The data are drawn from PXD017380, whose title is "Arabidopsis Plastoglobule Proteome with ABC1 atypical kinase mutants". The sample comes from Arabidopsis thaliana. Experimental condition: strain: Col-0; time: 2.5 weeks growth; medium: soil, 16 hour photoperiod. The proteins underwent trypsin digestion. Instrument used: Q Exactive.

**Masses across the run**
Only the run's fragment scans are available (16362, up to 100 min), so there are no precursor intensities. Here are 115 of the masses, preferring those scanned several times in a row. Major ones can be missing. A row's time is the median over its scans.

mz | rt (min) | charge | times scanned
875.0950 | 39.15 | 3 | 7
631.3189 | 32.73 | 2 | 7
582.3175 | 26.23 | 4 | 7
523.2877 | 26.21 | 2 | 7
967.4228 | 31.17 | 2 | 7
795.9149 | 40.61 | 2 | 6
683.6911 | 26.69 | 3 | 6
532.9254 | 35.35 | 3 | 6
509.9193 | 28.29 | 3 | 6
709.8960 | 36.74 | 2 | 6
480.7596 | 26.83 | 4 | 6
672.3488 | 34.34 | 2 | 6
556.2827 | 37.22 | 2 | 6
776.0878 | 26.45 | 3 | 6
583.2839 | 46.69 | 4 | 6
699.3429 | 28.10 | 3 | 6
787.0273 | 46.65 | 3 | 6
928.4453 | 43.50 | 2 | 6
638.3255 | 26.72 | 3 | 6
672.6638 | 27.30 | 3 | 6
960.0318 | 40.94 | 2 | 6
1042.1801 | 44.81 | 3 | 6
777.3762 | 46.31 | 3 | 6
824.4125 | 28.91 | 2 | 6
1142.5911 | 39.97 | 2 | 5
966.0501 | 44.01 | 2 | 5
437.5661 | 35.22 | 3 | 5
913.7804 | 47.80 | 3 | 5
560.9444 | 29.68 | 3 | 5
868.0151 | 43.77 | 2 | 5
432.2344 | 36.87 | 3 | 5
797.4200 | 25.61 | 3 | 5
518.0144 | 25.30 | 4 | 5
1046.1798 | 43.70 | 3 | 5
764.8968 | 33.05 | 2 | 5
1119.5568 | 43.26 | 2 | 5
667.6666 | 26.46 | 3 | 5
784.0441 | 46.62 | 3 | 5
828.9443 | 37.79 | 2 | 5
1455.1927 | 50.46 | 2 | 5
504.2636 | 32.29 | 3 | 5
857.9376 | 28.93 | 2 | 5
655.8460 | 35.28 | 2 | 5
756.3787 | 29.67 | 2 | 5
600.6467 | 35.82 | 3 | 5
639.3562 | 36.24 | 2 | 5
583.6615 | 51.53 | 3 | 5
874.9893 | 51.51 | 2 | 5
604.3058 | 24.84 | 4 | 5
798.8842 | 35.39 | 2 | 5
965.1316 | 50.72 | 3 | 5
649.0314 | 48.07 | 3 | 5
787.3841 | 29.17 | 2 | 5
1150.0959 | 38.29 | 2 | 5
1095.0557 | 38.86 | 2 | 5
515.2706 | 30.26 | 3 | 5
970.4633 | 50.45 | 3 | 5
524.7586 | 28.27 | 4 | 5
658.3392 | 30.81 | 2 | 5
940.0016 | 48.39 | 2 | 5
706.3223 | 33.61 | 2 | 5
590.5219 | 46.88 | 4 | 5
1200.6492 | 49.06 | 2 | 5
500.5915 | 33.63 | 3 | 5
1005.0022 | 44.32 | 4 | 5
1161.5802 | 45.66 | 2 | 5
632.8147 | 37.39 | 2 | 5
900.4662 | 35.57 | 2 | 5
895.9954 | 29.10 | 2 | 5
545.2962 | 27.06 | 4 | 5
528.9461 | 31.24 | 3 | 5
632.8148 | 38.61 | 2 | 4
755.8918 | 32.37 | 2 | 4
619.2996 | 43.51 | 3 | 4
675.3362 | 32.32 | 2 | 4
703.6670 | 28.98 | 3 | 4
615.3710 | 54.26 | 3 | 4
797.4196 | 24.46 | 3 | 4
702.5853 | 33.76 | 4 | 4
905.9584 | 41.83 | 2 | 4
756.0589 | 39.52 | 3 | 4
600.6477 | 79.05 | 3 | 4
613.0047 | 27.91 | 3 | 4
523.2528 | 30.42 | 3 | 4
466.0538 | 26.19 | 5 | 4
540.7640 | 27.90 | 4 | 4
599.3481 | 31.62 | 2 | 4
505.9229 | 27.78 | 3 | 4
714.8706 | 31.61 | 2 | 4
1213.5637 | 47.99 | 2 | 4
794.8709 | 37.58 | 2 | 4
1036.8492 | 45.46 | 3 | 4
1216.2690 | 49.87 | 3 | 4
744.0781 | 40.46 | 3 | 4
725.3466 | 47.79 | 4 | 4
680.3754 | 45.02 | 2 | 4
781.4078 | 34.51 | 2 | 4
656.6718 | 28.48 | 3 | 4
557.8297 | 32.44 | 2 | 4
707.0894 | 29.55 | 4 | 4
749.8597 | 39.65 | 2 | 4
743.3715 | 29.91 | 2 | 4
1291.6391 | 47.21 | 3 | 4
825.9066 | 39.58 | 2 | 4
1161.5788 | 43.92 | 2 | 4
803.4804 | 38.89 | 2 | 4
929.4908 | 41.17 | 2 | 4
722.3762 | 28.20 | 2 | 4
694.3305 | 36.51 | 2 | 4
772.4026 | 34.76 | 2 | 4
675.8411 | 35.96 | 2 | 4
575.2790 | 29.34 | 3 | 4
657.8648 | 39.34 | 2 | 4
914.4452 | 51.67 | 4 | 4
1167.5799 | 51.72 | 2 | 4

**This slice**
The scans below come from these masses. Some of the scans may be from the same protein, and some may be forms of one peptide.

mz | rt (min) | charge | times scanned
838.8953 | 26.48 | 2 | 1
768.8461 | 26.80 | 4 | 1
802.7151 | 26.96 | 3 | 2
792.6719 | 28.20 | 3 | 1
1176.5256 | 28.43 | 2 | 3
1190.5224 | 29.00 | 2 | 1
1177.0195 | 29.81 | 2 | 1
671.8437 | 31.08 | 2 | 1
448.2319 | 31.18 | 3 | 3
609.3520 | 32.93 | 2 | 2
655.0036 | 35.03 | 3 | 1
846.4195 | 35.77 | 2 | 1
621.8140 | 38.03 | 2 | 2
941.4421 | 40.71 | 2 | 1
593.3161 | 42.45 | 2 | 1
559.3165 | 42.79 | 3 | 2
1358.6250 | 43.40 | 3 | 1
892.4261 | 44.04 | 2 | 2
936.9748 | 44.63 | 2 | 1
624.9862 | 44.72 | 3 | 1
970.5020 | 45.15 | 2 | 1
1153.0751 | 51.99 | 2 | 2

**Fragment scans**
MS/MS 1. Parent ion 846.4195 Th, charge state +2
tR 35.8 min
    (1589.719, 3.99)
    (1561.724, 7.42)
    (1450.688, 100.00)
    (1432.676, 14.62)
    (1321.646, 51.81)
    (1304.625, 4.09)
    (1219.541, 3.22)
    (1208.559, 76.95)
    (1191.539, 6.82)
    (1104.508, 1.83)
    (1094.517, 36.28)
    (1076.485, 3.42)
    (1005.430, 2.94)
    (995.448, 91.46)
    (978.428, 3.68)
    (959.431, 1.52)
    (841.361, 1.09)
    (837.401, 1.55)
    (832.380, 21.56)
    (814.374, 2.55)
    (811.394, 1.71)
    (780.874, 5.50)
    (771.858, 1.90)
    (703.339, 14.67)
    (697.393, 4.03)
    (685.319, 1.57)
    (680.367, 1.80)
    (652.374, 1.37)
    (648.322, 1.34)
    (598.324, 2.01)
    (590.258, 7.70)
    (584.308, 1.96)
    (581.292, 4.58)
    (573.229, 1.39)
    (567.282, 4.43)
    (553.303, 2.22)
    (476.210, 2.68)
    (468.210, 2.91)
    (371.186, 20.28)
Fragment matches:
476.210  y4
590.258  y5 +N
703.339  y6 +L
832.380  y7 +E
995.448  y8 +Y
1094.517  y9 +V
1208.559  y10 +N
1321.646  y11 +L
1450.688  y12 +E
598.324  b5
697.393  b6 +V
573.229  y5-NH3
685.319  y6-H2O
814.374  y7-H2O
978.428  y8-NH3
1191.539  y10-NH3
1304.625  y11-NH3
1432.676  y12-H2O
1561.724  y13-NH3
780.874  y13-H2O++
581.292  b5-NH3
680.367  b6-NH3
837.401  precursor-H2O++
Peptide: IQELNVYELNEGDR
Match probability: 99%
Close rivals: none
Source protein: Allene oxide cyclase 3, chloroplastic (AOC3, Q9LS01)

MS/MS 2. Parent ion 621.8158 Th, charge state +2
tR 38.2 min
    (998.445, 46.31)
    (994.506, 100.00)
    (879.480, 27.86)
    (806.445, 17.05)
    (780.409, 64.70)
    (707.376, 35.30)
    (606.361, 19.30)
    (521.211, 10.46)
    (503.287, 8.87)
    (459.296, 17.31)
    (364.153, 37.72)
Fragment matches:
459.296  y4
606.361  y5 +F
780.409  y6 +C[+71.0371]
879.480  y7 +V
994.506  y8 +D
364.153  b3 +TFD
Peptide: TFDVC[+71.0371]FAQLK
Match probability: 90%
Close rivals: none
Source protein: Triosephosphate isomerase, chloroplastic (TIM, Q9SKP6)

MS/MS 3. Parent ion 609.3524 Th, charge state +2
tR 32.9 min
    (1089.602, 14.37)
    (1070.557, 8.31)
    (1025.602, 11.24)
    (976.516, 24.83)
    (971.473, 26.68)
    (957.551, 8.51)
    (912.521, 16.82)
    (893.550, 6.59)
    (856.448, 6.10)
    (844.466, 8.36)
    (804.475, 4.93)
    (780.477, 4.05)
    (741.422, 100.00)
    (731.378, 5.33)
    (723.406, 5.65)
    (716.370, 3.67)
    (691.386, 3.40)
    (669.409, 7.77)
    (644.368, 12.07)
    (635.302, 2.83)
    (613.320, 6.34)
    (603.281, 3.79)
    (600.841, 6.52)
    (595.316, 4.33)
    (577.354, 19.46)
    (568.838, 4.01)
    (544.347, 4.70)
Fragment matches:
544.347  y5
691.386  y6 +M[+15.9949]
804.475  y7 +I
976.516  y9 +GD
1089.602  y10 +L
731.378  b7
844.466  b8 +L
957.551  b9 +L
912.521  y9-CH4SO
1025.602  y10-CH4SO
893.550  b9-CH4SO
577.354  precursor-CH4SO++
600.841  precursor-NH3++
Peptide: KLGDIM[+15.9949]GLLNK
Match probability: 99%
Close rivals: none
Source protein: Large ribosomal subunit protein bL19cy (At5g47190, Q8RXX5)

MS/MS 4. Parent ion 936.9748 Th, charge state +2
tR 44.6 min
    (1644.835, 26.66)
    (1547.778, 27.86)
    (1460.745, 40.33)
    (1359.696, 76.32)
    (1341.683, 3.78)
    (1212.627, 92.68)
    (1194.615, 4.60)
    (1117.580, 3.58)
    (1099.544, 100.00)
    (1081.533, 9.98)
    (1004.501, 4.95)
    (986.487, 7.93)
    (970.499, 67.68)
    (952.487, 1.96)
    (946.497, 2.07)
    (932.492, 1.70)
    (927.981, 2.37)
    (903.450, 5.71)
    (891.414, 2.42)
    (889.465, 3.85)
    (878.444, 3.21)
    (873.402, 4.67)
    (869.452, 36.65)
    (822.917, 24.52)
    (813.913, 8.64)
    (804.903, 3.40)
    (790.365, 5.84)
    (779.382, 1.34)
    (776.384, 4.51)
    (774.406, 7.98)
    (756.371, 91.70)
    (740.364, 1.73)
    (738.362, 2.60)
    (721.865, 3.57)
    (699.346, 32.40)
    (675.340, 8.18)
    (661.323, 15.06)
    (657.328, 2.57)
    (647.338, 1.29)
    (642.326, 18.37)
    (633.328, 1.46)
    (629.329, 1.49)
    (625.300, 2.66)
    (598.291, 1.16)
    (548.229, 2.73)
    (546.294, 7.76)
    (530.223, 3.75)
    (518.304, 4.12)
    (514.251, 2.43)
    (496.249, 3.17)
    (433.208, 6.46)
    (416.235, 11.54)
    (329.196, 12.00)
Fragment matches:
329.196  y3 +PGR
642.326  y6 +PES
699.346  y7 +G
756.371  y8 +G
869.452  y9 +L
970.499  y10 +T
1099.544  y11 +E
1212.627  y12 +L
1359.696  y13 +F
1460.745  y14 +T
1547.778  y15 +S
1644.835  y16 +P
822.917  y16++
514.251  b5
661.323  b6 +F
774.406  b7 +L
903.450  b8 +E
1004.501  b9 +T
1117.580  b10 +L
625.300  y6-NH3
738.362  y8-H2O
952.487  y10-H2O
1081.533  y11-H2O
1194.615  y12-H2O
1341.683  y13-H2O
721.865  y14-H2O++
813.913  y16-H2O++
986.487  b9-H2O
633.328  a6
433.208  int PSTF
546.294  int PSTFL
675.340  int PSTFLE
Peptide: IDPSTFLETLGGPESPGR
Match probability: 99%
Close rivals: none
Source protein: hypothetical protein (AT9943_LOCUS1560, A0A7G2DXL7)

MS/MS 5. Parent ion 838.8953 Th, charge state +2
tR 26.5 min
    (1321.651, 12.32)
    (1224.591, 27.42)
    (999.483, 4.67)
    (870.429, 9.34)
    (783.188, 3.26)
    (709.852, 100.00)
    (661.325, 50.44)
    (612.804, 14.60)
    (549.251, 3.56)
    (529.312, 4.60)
Fragment matches:
529.312  y5
870.429  y8 +PED
999.483  y9 +E
1224.591  y11 +PQ
612.804  y11++
1321.651  y12 +P
661.325  y12++
709.852  y13++ +P
Peptide: EEPPPQEPEDVGPTR
Match probability: 90%
Close rivals: none
Source protein: NAD(P)H-quinone oxidoreductase subunit U, chloroplastic (ndhU, Q84VQ4)

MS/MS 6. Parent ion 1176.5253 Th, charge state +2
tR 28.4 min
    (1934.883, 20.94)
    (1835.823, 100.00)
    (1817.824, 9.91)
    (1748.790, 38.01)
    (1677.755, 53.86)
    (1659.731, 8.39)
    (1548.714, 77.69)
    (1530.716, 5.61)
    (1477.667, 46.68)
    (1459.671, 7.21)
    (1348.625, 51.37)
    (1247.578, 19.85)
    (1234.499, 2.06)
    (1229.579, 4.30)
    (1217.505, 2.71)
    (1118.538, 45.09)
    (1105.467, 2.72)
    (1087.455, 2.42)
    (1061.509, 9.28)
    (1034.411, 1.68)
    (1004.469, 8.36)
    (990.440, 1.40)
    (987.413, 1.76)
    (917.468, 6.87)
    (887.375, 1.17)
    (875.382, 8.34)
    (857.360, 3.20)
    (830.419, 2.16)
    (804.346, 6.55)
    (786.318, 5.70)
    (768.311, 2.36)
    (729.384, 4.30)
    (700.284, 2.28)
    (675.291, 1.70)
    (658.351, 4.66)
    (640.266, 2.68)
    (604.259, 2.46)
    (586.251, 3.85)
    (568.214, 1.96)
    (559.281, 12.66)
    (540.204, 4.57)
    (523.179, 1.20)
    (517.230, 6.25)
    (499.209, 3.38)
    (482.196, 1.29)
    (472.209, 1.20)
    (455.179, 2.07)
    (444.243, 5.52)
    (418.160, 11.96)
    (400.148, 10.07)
Fragment matches:
444.243  y4
559.281  y5 +D
658.351  y6 +V
729.384  y7 +A
830.419  y8 +T
917.468  y9 +S
1004.469  y10 +S
1061.509  y11 +G
1118.538  y12 +G
1247.578  y13 +E
1348.625  y14 +T
1477.667  y15 +E
1548.714  y16 +A
1677.755  y17 +E
1748.790  y18 +A
1835.823  y19 +S
1934.883  y20 +V
418.160  b4
517.230  b5 +V
604.259  b6 +S
675.291  b7 +A
804.346  b8 +E
875.382  b9 +A
1105.467  b11 +ET
1234.499  b12 +E
1229.579  y13-H2O
1459.671  y15-H2O
1530.716  y16-H2O
1659.731  y17-H2O
1817.824  y19-H2O
400.148  b4-H2O
499.209  b5-H2O
586.251  b6-H2O
786.318  b8-H2O
857.360  b9-H2O
1087.455  b11-H2O
Peptide: NSSEVSAEAETEGGSSTAVDEAPK
Match probability: 99%
Close rivals: none
Source protein: NAD(P)H-quinone oxidoreductase subunit U, chloroplastic (ndhU, Q84VQ4)

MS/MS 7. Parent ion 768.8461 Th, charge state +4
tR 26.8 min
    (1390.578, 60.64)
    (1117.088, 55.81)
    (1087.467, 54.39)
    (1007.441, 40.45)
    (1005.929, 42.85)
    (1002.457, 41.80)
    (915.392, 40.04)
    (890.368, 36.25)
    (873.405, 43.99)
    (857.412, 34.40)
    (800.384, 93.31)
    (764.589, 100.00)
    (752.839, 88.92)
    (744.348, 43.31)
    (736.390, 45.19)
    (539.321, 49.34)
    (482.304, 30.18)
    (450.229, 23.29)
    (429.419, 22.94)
Fragment matches:
800.384  y7
450.229  y8++ +V
744.348  b6
873.405  b7 +E
1002.457  b8 +E
1005.929  b16++
1087.467  b17++ +Y
736.390  y7-CH4SO
915.392  b15-H2O++
764.589  precursor-NH3++++
Peptide: ISREEEEEEEEDKQSYYVNM[+15.9949]GHAVR
Match probability: 90%
Close rivals: none
Source protein: sphingolipid 8-(E/Z)-desaturase (AT9943_LOCUS9591, A0A7G2EHC9)

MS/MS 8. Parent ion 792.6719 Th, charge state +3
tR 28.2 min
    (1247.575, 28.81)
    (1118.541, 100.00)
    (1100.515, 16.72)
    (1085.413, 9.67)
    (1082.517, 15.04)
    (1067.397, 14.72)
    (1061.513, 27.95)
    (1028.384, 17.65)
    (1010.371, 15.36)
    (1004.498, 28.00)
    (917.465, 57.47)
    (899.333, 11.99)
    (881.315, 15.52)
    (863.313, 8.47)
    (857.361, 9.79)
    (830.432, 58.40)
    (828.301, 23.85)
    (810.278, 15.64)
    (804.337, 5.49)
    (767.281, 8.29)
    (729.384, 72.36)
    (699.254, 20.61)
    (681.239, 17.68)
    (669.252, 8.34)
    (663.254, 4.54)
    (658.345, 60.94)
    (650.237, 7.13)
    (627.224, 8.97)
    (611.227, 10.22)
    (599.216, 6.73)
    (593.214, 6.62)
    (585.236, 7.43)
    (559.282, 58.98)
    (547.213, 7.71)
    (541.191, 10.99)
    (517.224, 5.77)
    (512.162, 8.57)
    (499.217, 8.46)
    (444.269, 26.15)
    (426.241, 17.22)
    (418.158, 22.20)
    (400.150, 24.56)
Relative to scan 6, this peptide measures about 23.96 Da heavier. The peaks in common include that scan's y5, y6, y7, y8, y9, y11, y12 and y13. Shifted by that mass: that scan's b5 to 541.191, b7 to 699.254, b8 to 828.301, b9 to 899.333.
Fragment matches:
559.282  y5
658.345  y6 +V
729.384  y7 +A
830.432  y8 +T
917.465  y9 +S
1004.498  y10 +S
1061.513  y11 +G
1118.541  y12 +G
1247.575  y13 +E
541.191  b5
699.254  b7 +SA
828.301  b8 +E
899.333  b9 +A
1028.384  b10 +E
426.241  y4-H2O
1010.371  b10-H2O
Peptide: NSSEVSAEAETEGGSSTAVDEAPK with an aluminium ion in place of three protons (+23.958 Da) (unlocalised)
Match probability: 90%
Close rivals: none
Source protein: NAD(P)H-quinone oxidoreductase subunit U, chloroplastic (ndhU, Q84VQ4)

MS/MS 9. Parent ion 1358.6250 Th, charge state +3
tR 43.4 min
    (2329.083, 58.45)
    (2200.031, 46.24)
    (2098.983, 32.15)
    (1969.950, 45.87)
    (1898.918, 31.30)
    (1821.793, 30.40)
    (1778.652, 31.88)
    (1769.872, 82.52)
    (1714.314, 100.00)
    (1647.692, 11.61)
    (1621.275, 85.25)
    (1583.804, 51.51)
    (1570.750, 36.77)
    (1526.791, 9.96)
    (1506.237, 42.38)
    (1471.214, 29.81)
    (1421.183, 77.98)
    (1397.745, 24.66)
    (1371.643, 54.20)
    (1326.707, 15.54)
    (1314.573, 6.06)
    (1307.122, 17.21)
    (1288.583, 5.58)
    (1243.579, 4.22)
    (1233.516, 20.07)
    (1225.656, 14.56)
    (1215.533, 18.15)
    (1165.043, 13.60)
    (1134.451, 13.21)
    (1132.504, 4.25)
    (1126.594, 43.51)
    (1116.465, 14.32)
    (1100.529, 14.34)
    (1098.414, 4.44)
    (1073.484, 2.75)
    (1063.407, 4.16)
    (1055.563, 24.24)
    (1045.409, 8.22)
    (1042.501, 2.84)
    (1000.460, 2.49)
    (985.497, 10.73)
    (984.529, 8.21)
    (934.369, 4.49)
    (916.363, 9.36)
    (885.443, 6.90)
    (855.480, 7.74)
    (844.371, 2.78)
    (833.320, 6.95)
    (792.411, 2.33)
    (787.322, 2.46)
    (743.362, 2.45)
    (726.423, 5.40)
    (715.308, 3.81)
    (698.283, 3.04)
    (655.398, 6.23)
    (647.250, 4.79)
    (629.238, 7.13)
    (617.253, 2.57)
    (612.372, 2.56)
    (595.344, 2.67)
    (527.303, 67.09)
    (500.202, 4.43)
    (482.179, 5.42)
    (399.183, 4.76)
Fragment matches:
527.303  y4
655.398  y5 +K
726.423  y6 +A
855.480  y7 +E
984.529  y8 +E
1055.563  y9 +A
1126.594  y10 +A
1225.656  y11 +V
1326.707  y12 +T
1397.745  y13 +A
1526.791  y14 +E
1583.804  y15 +G
792.411  y15++
1769.872  y17 +GE
885.443  y17++
1898.918  y18 +E
1969.950  y19 +A
985.497  y19++
2098.983  y20 +E
2200.031  y21 +T
1100.529  y21++
2329.083  y22 +E
1165.043  y22++
1307.122  y25++ +NAV
1371.643  y26++ +E
1421.183  y27++ +V
1506.237  y29++ +AV
1570.750  y30++ +E
1621.275  y31++ +T
1714.314  y33++ +GE
647.250  b6
833.320  b8 +GE
934.369  b9 +T
1063.407  b10 +E
1134.451  b11 +A
1233.516  b12 +V
500.202  b5-H2O
629.238  b6-H2O
916.363  b9-H2O
1045.409  b10-H2O
1314.573  b13-H2O
Peptide: AEESTEGETEAVVENAVETEAEGEGEATVAAEEAKPPWK
Match probability: 99%
Close rivals: none
Source protein: Large ribosomal subunit protein bL19cy (At5g47190, Q8RXX5)

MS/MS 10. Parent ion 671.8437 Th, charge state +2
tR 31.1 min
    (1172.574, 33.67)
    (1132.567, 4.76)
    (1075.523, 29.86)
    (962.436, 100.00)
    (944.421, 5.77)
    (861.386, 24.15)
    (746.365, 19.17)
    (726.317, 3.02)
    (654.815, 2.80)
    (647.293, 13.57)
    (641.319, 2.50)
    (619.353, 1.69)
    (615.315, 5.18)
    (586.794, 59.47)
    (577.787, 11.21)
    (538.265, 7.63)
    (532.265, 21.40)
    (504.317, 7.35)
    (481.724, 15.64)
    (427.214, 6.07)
Fragment matches:
532.265  y4
647.293  y5 +D
746.365  y6 +V
861.386  y7 +D
962.436  y8 +T
481.724  y8++
1075.523  y9 +I
538.265  y9++
1172.574  y10 +P
586.794  y10++
944.421  y8-H2O
577.787  y10-H2O++
641.319  int PITDVD
Peptide: GLPITDVDHYGR
Match probability: 99%
Close rivals: none
Source protein: NAD(P)H-quinone oxidoreductase subunit U, chloroplastic (ndhU, Q84VQ4)

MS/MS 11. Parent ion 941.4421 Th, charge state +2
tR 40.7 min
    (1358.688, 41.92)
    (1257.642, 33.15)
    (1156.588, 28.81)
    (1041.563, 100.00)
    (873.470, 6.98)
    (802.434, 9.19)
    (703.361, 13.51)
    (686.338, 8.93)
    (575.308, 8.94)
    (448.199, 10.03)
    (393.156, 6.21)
Fragment matches:
575.308  y5
703.361  y6 +Q
802.434  y7 +V
873.470  y8 +A
1041.563  y10 +PA
1156.588  y11 +D
1257.642  y12 +T
1358.688  y13 +T
393.156  b4
686.338  y6-NH3
Peptide: GMFGMTTDPAAVQELEGK
Match probability: 99%
Close rivals: none
Source protein: Glutathione S-transferase F8, chloroplastic (GSTF8, Q96266)

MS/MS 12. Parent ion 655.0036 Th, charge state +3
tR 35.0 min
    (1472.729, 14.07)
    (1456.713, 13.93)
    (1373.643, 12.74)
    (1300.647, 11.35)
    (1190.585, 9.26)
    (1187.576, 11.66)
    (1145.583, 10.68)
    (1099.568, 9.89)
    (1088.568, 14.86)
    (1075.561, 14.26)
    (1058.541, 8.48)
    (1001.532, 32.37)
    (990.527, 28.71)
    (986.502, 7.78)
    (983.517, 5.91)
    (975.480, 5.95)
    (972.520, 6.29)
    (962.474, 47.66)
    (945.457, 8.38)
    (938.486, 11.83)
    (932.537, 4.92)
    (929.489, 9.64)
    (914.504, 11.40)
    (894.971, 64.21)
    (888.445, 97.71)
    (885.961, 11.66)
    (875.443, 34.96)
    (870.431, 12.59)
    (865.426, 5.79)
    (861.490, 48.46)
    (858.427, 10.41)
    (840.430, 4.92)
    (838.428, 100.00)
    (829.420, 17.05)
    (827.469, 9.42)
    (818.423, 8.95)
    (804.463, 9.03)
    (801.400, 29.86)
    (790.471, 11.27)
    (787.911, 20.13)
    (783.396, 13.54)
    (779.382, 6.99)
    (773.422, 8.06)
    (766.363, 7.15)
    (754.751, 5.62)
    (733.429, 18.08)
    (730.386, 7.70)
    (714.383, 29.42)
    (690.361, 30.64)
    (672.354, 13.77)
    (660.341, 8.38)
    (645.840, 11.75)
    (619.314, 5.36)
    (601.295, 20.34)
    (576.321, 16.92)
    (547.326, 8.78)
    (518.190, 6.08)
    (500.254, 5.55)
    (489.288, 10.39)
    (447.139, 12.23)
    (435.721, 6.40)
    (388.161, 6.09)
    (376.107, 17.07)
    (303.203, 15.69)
Fragment matches:
303.203  y3 +VGK
489.288  y4 +W
576.321  y5 +S
690.361  y6 +N
818.423  y7 +Q
875.443  y8 +G
962.474  y9 +S
1075.561  y10 +I
1190.585  y11 +D
730.386  y13++ +RI
787.911  y14++ +D
838.428  y15++ +T
894.971  y16++ +L
938.486  y17++ +S
660.341  b6
773.422  b7 +I
888.445  b8 +D
1001.532  b9 +I
1088.568  b10 +S
1145.583  b11 +G
672.354  y6-H2O
801.400  y7-NH3
858.427  y8-NH3
945.457  y9-NH3
1058.541  y10-NH3
779.382  y14-NH3++
829.420  y15-H2O++
885.961  y16-H2O++
929.489  y17-H2O++
870.431  b8-H2O
435.721  b8-H2O++
983.517  b9-H2O
1456.713  b14-H2O
388.161  int NSW
Peptide: SSLTDRIDISGQNSWVGK
Match probability: 99%
Close rivals: none
Source protein: Triosephosphate isomerase, chloroplastic (TIM, Q9SKP6)

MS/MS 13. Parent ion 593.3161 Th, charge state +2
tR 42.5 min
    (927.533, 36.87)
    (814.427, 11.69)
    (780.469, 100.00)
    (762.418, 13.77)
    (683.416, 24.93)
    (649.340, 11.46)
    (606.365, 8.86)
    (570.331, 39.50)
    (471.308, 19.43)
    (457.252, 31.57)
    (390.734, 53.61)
Fragment matches:
457.252  y3 +FYK
570.331  y4 +L
683.416  y5 +L
780.469  y6 +P
390.734  y6++
927.533  y7 +F
Peptide: EEFPLLFYK
Match probability: 99%
Close rivals: none
Source protein: sphingolipid 8-(E/Z)-desaturase (AT9943_LOCUS9591, A0A7G2EHC9)

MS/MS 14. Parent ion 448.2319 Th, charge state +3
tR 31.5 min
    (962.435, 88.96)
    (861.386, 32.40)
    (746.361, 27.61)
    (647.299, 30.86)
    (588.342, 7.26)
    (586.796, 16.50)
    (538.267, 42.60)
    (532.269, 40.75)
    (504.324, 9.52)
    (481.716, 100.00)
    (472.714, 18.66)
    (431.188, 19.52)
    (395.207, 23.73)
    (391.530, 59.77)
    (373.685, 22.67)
Same neutral mass as scan 10, at another charge and at about the same time. The peaks in common include that scan's y4, y5, y6, y7, y8, y8++, y9++ and y10++.
Fragment matches:
395.207  y3 +YGR
532.269  y4 +H
647.299  y5 +D
746.361  y6 +V
373.685  y6++
861.386  y7 +D
431.188  y7++
962.435  y8 +T
481.716  y8++
538.267  y9++ +I
586.796  y10++ +P
391.530  y10+++
472.714  y8-H2O++
Peptide: GLPITDVDHYGR
Match probability: 99%
Close rivals: none
Source protein: NAD(P)H-quinone oxidoreductase subunit U, chloroplastic (ndhU, Q84VQ4)

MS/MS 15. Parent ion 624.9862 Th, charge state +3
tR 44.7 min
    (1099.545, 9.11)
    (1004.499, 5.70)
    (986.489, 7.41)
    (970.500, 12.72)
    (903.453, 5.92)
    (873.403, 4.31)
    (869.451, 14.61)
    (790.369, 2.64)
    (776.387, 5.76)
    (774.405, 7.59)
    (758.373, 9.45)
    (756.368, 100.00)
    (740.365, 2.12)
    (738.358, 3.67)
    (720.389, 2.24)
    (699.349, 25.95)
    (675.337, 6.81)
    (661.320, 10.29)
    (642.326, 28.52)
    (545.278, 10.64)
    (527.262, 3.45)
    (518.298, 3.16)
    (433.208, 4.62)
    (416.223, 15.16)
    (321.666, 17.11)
The same neutral mass as scan 4, at another charge and at about the same time. Shared peaks include scan 4's b8, b9, y6, y7, y8, y9, y10 and y11.
Fragment matches:
416.223  y4
545.278  y5 +E
642.326  y6 +P
321.666  y6++
699.349  y7 +G
756.368  y8 +G
869.451  y9 +L
970.500  y10 +T
1099.545  y11 +E
661.320  b6
774.405  b7 +L
903.453  b8 +E
1004.499  b9 +T
527.262  y5-H2O
738.358  y8-H2O
986.489  b9-H2O
433.208  int PSTF
675.337  int PSTFLE
Peptide: IDPSTFLETLGGPESPGR
Match probability: 99%
Close rivals: none
Source protein: hypothetical protein (AT9943_LOCUS1560, A0A7G2DXL7)

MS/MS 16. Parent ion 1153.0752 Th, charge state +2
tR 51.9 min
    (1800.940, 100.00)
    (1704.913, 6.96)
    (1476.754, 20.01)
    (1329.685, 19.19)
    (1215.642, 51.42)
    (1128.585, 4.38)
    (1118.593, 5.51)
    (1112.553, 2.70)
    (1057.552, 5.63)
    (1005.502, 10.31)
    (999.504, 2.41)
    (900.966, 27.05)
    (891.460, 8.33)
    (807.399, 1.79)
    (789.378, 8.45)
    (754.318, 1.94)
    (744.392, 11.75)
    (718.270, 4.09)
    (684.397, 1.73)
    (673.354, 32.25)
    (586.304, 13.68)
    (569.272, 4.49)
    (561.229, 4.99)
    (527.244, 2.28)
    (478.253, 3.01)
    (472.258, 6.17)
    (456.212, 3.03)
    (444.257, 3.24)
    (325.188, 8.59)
Fragment matches: -
Peptide: no reliable match
Several fragments fit a peptide of similar m/z: GEVGYPGGIFNPLNFAPTQEAK [z=2] - y6 673.354, y7 744.392, y8 891.460, y9 1005.502, y11 1215.642, y12 1329.685, y13 1476.754

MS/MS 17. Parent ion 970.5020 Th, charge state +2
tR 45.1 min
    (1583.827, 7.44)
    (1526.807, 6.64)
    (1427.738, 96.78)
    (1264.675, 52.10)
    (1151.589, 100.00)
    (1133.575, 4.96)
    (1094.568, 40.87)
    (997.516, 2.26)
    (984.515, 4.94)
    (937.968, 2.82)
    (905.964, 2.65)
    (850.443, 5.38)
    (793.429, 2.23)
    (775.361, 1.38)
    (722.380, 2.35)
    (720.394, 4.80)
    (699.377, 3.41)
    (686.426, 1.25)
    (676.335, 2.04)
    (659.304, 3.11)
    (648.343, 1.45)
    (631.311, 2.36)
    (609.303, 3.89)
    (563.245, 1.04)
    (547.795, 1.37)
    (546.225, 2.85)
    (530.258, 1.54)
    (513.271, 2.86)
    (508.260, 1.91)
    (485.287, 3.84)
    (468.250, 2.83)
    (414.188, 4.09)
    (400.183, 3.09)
Fragment matches:
508.260  y4
609.303  y5 +T
722.380  y6 +L
793.429  y7 +A
850.443  y8 +G
997.516  y9 +F
1094.568  y10 +P
547.795  y10++
1151.589  y11 +G
1264.675  y12 +L
1427.738  y13 +Y
1526.807  y14 +V
1583.827  y15 +G
513.271  b5
676.335  b6 +Y
1133.575  y11-H2O
659.304  b6-NH3
648.343  a6
400.183  int ENGV
Peptide: IENGVYLGPFGALTFEGR
Match probability: 99%
Close rivals: none
Source protein: hypothetical protein (AT9943_LOCUS1560, A0A7G2DXL7)

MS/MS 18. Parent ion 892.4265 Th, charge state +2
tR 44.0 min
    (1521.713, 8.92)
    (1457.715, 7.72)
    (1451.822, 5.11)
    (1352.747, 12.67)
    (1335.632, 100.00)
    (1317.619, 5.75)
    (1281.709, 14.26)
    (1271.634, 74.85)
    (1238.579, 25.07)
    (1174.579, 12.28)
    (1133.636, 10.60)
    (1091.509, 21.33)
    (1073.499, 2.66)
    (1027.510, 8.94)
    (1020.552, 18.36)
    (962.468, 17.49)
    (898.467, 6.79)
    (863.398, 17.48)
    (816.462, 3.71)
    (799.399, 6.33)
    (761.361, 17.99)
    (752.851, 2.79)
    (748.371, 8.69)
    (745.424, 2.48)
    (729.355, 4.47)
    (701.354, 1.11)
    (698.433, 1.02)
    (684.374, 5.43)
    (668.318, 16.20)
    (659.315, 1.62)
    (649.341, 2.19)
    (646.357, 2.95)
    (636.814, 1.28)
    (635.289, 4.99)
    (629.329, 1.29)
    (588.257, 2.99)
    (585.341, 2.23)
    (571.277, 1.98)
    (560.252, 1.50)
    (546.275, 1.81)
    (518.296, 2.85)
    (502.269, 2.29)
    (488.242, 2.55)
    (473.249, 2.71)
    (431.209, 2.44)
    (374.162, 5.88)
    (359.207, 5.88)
Fragment matches:
359.207  y3 +PSR
635.289  y5 +M[+15.9949]E
748.371  y6 +I
863.398  y7 +D
962.468  y8 +V
1091.509  y9 +E
1238.579  y10 +F
1335.632  y11 +P
668.318  y11++
1521.713  y12 +W
761.361  y12++
546.275  b4
684.374  y6-CH4SO
799.399  y7-CH4SO
898.467  y8-CH4SO
1027.510  y9-CH4SO
1073.499  y9-H2O
1174.579  y10-CH4SO
1271.634  y11-CH4SO
1317.619  y11-H2O
659.315  y11-H2O++
1457.715  y12-CH4SO
752.851  y12-NH3++
431.209  b3-H2O
560.252  int WPFE
701.354  int PFEVDI
Peptide: YVWPFEVDIM[+15.9949]EPSR
Match probability: 99%
Close rivals: none
Source protein: NAD(P)H-quinone oxidoreductase subunit U, chloroplastic (ndhU, Q84VQ4)
Likely also present: LAM[+15.9949]VAFLGFAVQAAATGK [z=2] - b5 502.269, y6 518.296, y7 646.357, b6 649.341, y8 745.424, y9 816.462, y11 1020.552, y12 1133.636

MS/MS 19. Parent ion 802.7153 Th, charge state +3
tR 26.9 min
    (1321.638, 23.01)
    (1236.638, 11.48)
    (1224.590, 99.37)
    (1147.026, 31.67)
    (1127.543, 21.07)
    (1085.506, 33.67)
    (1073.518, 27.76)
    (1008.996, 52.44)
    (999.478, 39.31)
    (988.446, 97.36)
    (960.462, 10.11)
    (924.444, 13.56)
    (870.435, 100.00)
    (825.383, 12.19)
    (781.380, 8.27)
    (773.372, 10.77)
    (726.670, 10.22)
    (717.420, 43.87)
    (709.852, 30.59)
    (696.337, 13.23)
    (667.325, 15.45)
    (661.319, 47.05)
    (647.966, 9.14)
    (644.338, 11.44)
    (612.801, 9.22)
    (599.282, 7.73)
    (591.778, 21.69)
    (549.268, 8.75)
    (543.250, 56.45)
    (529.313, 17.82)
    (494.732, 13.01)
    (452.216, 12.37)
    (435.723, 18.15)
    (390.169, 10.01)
Against scan 5, this peptide measures about 729.35 Da heavier. Shared peaks include that scan's y5, y8, y9, y11, y11++, y12, y12++ and y13++.
Fragment matches:
529.313  y5
644.338  y6 +D
773.372  y7 +E
870.435  y8 +P
435.723  y8++
999.478  y9 +E
1127.543  y10 +Q
1224.590  y11 +P
612.801  y11++
1321.638  y12 +P
661.319  y12++
709.852  y13++ +P
960.462  y17++
1008.996  y18++ +P
1073.518  y19++ +E
1147.026  y20++ +M[+15.9949]
390.169  b3 +IM[+15.9949]E
988.446  b8
494.732  b8++
1085.506  b9 +P
543.250  b9++
591.778  b10++ +P
924.444  b8-CH4SO
781.380  precursor-CH4SO+++
452.216  int PPQE
549.268  int PPPQE
599.282  int PSREE
696.337  int PSREEP
Peptide: IM[+15.9949]EPSREEPPPQEPEDVGPTR
Match probability: 99%
Close rivals: none
Source protein: NAD(P)H-quinone oxidoreductase subunit U, chloroplastic (ndhU, Q84VQ4)

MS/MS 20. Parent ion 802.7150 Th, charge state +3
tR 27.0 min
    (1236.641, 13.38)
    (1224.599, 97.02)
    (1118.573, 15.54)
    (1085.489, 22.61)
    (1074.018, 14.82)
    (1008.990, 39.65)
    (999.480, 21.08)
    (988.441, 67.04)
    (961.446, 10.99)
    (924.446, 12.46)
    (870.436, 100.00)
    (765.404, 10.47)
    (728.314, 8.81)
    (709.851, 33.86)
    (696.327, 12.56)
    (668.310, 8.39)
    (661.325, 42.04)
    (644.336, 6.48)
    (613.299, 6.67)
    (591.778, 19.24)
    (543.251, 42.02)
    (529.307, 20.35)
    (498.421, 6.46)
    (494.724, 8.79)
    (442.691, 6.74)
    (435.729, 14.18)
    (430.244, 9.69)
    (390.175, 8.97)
The same precursor as scan 19 and at about the same time. Recurring here: scan 19's y5, y6, y8, y9, y11, y12++, y13++ and y18++.
Fragment matches:
430.244  y4
529.307  y5 +V
644.336  y6 +D
870.436  y8 +PE
999.480  y9 +E
1224.599  y11 +PQ
661.325  y12++ +P
709.851  y13++ +P
1008.990  y18++
390.175  b3 +IM[+15.9949]E
988.441  b8
494.724  b8++
1085.489  b9 +P
543.251  b9++
591.778  b10++ +P
924.446  b8-CH4SO
Peptide: IM[+15.9949]EPSREEPPPQEPEDVGPTR
Match probability: 90%
Close rivals: none
Source protein: NAD(P)H-quinone oxidoreductase subunit U, chloroplastic (ndhU, Q84VQ4)

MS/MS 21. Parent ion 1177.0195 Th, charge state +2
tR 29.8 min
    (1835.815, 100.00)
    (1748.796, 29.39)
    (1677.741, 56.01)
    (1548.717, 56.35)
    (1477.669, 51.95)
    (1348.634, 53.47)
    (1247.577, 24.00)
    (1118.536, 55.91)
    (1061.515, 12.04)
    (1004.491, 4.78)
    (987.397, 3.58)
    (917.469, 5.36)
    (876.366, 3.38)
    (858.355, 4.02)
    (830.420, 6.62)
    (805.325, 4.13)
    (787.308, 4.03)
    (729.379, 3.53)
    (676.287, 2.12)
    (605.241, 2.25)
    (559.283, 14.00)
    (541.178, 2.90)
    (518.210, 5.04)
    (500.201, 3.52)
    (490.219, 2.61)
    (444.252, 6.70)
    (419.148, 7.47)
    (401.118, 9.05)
Against scan 6, the neutral mass is about 0.99 Da heavier. Shared peaks include that scan's y12, y13, y14, y15, y16, y17, y18 and y19. Shifted by that mass: that scan's b4 to 419.148, b5 to 518.210, b6 to 605.241, b7 to 676.287, b8 to 805.325.
Fragment matches:
444.252  y4
559.283  y5 +D
729.379  y7 +AV
830.420  y8 +T
917.469  y9 +S
1004.491  y10 +S
1061.515  y11 +G
1118.536  y12 +G
1247.577  y13 +E
1348.634  y14 +T
1477.669  y15 +E
1548.717  y16 +A
1677.741  y17 +E
1748.796  y18 +A
1835.815  y19 +S
419.148  b4
518.210  b5 +V
605.241  b6 +S
676.287  b7 +A
805.325  b8 +E
876.366  b9 +A
500.201  b5-H2O
787.308  b8-H2O
858.355  b9-H2O
987.397  b10-H2O
490.219  a5
Peptide: N[+0.9840]SSEVSAEAETEGGSSTAVDEAPK
Match probability: 99%
Close rivals: none
Source protein: NAD(P)H-quinone oxidoreductase subunit U, chloroplastic (ndhU, Q84VQ4)

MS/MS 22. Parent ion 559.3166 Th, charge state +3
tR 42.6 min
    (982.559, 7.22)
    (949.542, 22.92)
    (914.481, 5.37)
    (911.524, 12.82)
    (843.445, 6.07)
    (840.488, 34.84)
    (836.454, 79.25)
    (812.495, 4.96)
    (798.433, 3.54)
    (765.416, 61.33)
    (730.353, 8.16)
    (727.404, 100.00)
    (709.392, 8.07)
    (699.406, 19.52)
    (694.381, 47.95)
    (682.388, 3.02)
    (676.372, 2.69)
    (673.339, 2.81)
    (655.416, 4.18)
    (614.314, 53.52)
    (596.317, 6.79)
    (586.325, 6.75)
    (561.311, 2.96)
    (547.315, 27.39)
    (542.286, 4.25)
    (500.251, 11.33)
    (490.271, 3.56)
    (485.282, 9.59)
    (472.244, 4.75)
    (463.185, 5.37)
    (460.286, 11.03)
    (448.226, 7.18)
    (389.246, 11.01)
Fragment matches:
389.246  y3 +IEK
460.286  y4 +A
547.315  y5 +S
694.381  y6 +F
765.416  y7 +A
836.454  y8 +A
949.542  y9 +L
485.282  b5
614.314  b6 +E
727.404  b7 +I
840.488  b8 +L
911.524  b9 +A
982.559  b10 +A
676.372  y6-H2O
596.317  b6-H2O
709.392  b7-H2O
586.325  a6
699.406  a7
812.495  a8
Peptide: KVAADEILAAFSAIEK
Match probability: 90%
Close rivals: none
Source protein: hypothetical protein (AT9943_LOCUS1560, A0A7G2DXL7)

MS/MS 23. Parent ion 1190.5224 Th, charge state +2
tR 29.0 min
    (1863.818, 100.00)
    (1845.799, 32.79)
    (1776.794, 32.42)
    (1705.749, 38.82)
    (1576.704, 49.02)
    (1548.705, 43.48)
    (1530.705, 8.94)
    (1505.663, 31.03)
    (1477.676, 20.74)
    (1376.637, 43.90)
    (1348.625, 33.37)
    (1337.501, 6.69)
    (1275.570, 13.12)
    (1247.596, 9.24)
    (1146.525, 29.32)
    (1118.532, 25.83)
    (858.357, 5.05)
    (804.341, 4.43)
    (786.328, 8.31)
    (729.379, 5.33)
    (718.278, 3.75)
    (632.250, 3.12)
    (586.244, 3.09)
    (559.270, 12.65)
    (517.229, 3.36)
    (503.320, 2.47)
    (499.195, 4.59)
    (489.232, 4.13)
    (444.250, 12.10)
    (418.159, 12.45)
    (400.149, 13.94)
Fragment matches:
444.250  y4
559.270  y5 +D
729.379  y7 +AV
1146.525  y12
1275.570  y13 +E
1376.637  y14 +T
1505.663  y15 +E
1576.704  y16 +A
1705.749  y17 +E
1776.794  y18 +A
1863.818  y19 +S
418.159  b4
517.229  b5 +V
804.341  b8 +SAE
1845.799  y19-H2O
400.149  b4-H2O
586.244  b6-H2O
786.328  b8-H2O
858.357  b9-NH3
489.232  a5
Peptide: NSSEVSAEAETEGGSS[+27.9949]TAVDEAPK
Match probability: 30%
Close rivals: NSSEVSAEAETEGGS[+27.9949]STAVDEAPK (prob. 30%); NSSEVSAEAETEGGSST[+27.9949]AVDEAPK (prob. 15%); NSSEVSAEAET[+27.9949]EGGSSTAVDEAPK (prob. 10%)
Source protein: NAD(P)H-quinone oxidoreductase subunit U, chloroplastic (ndhU, Q84VQ4)

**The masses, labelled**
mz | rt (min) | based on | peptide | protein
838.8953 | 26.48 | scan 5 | EEPPPQEPEDVGPTR | ndhU
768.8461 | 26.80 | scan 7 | ISREEEEEEEEDKQSYYVNM[+15.9949]GHAVR | sphingolipid 8-(E/Z)-desaturase (A0A7G2EHC9)
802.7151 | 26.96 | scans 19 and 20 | IM[+15.9949]EPSREEPPPQEPEDVGPTR | ndhU
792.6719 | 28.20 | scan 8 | NSSEVSAEAETEGGSSTAVDEAPK + an aluminium ion in place of three protons (+23.958 Da) (site open) | ndhU
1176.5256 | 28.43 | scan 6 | NSSEVSAEAETEGGSSTAVDEAPK | ndhU
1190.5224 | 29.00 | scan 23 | NSSEVSAEAETEGGSS[+27.9949]TAVDEAPK (site uncertain) | ndhU
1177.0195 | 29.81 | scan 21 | N[+0.9840]SSEVSAEAETEGGSSTAVDEAPK | ndhU
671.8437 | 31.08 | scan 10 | GLPITDVDHYGR | ndhU
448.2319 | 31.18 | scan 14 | GLPITDVDHYGR | ndhU
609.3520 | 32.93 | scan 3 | KLGDIM[+15.9949]GLLNK | At5g47190
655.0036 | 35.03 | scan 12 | SSLTDRIDISGQNSWVGK | TIM
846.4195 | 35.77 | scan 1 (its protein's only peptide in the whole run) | IQELNVYELNEGDR | AOC3 (rests on one peptide)
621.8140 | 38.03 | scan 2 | TFDVC[+71.0371]FAQLK | TIM
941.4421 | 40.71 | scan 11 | GMFGMTTDPAAVQELEGK | GSTF8
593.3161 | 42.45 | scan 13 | EEFPLLFYK | sphingolipid 8-(E/Z)-desaturase (A0A7G2EHC9)
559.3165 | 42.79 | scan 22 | KVAADEILAAFSAIEK | hypothetical protein (A0A7G2DXL7)
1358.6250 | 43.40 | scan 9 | AEESTEGETEAVVENAVETEAEGEGEATVAAEEAKPPWK | At5g47190
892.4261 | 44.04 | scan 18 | YVWPFEVDIM[+15.9949]EPSR | ndhU
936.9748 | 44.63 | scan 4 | IDPSTFLETLGGPESPGR | hypothetical protein (A0A7G2DXL7)
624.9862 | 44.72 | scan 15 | IDPSTFLETLGGPESPGR | hypothetical protein (A0A7G2DXL7)
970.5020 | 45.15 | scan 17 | IENGVYLGPFGALTFEGR | hypothetical protein (A0A7G2DXL7)
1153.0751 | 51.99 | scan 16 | no label | -

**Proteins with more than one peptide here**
- Scans 2 and 12: 2 peptides of Triosephosphate isomerase, chloroplastic (TIM, Q9SKP6). These scans cover residues 113-130 and 199-208 of its 315 residues.
- Scans 3 and 9: 2 peptides of Large ribosomal subunit protein bL19cy (At5g47190, Q8RXX5). These scans cover residues 72-110 and 114-124 of its 229 residues.
- Scans 4, 15, 17 and 22: 3 peptides of hypothetical protein (AT9943_LOCUS1560, A0A7G2DXL7). These scans cover residues 65-80, 83-100 and 133-150 of its 423 residues.
- Scans 5, 6, 8, 10, 14, 18, 19, 20, 21 and 23: 5 peptides of NAD(P)H-quinone oxidoreductase subunit U, chloroplastic (ndhU, Q84VQ4). These scans cover residues 48-71, 88-99 and 168-196 of its 218 residues.
- Scans 7 and 13: 2 peptides of sphingolipid 8-(E/Z)-desaturase (AT9943_LOCUS9591, A0A7G2EHC9). These scans cover residues 560-584 and 588-596 of its 732 residues.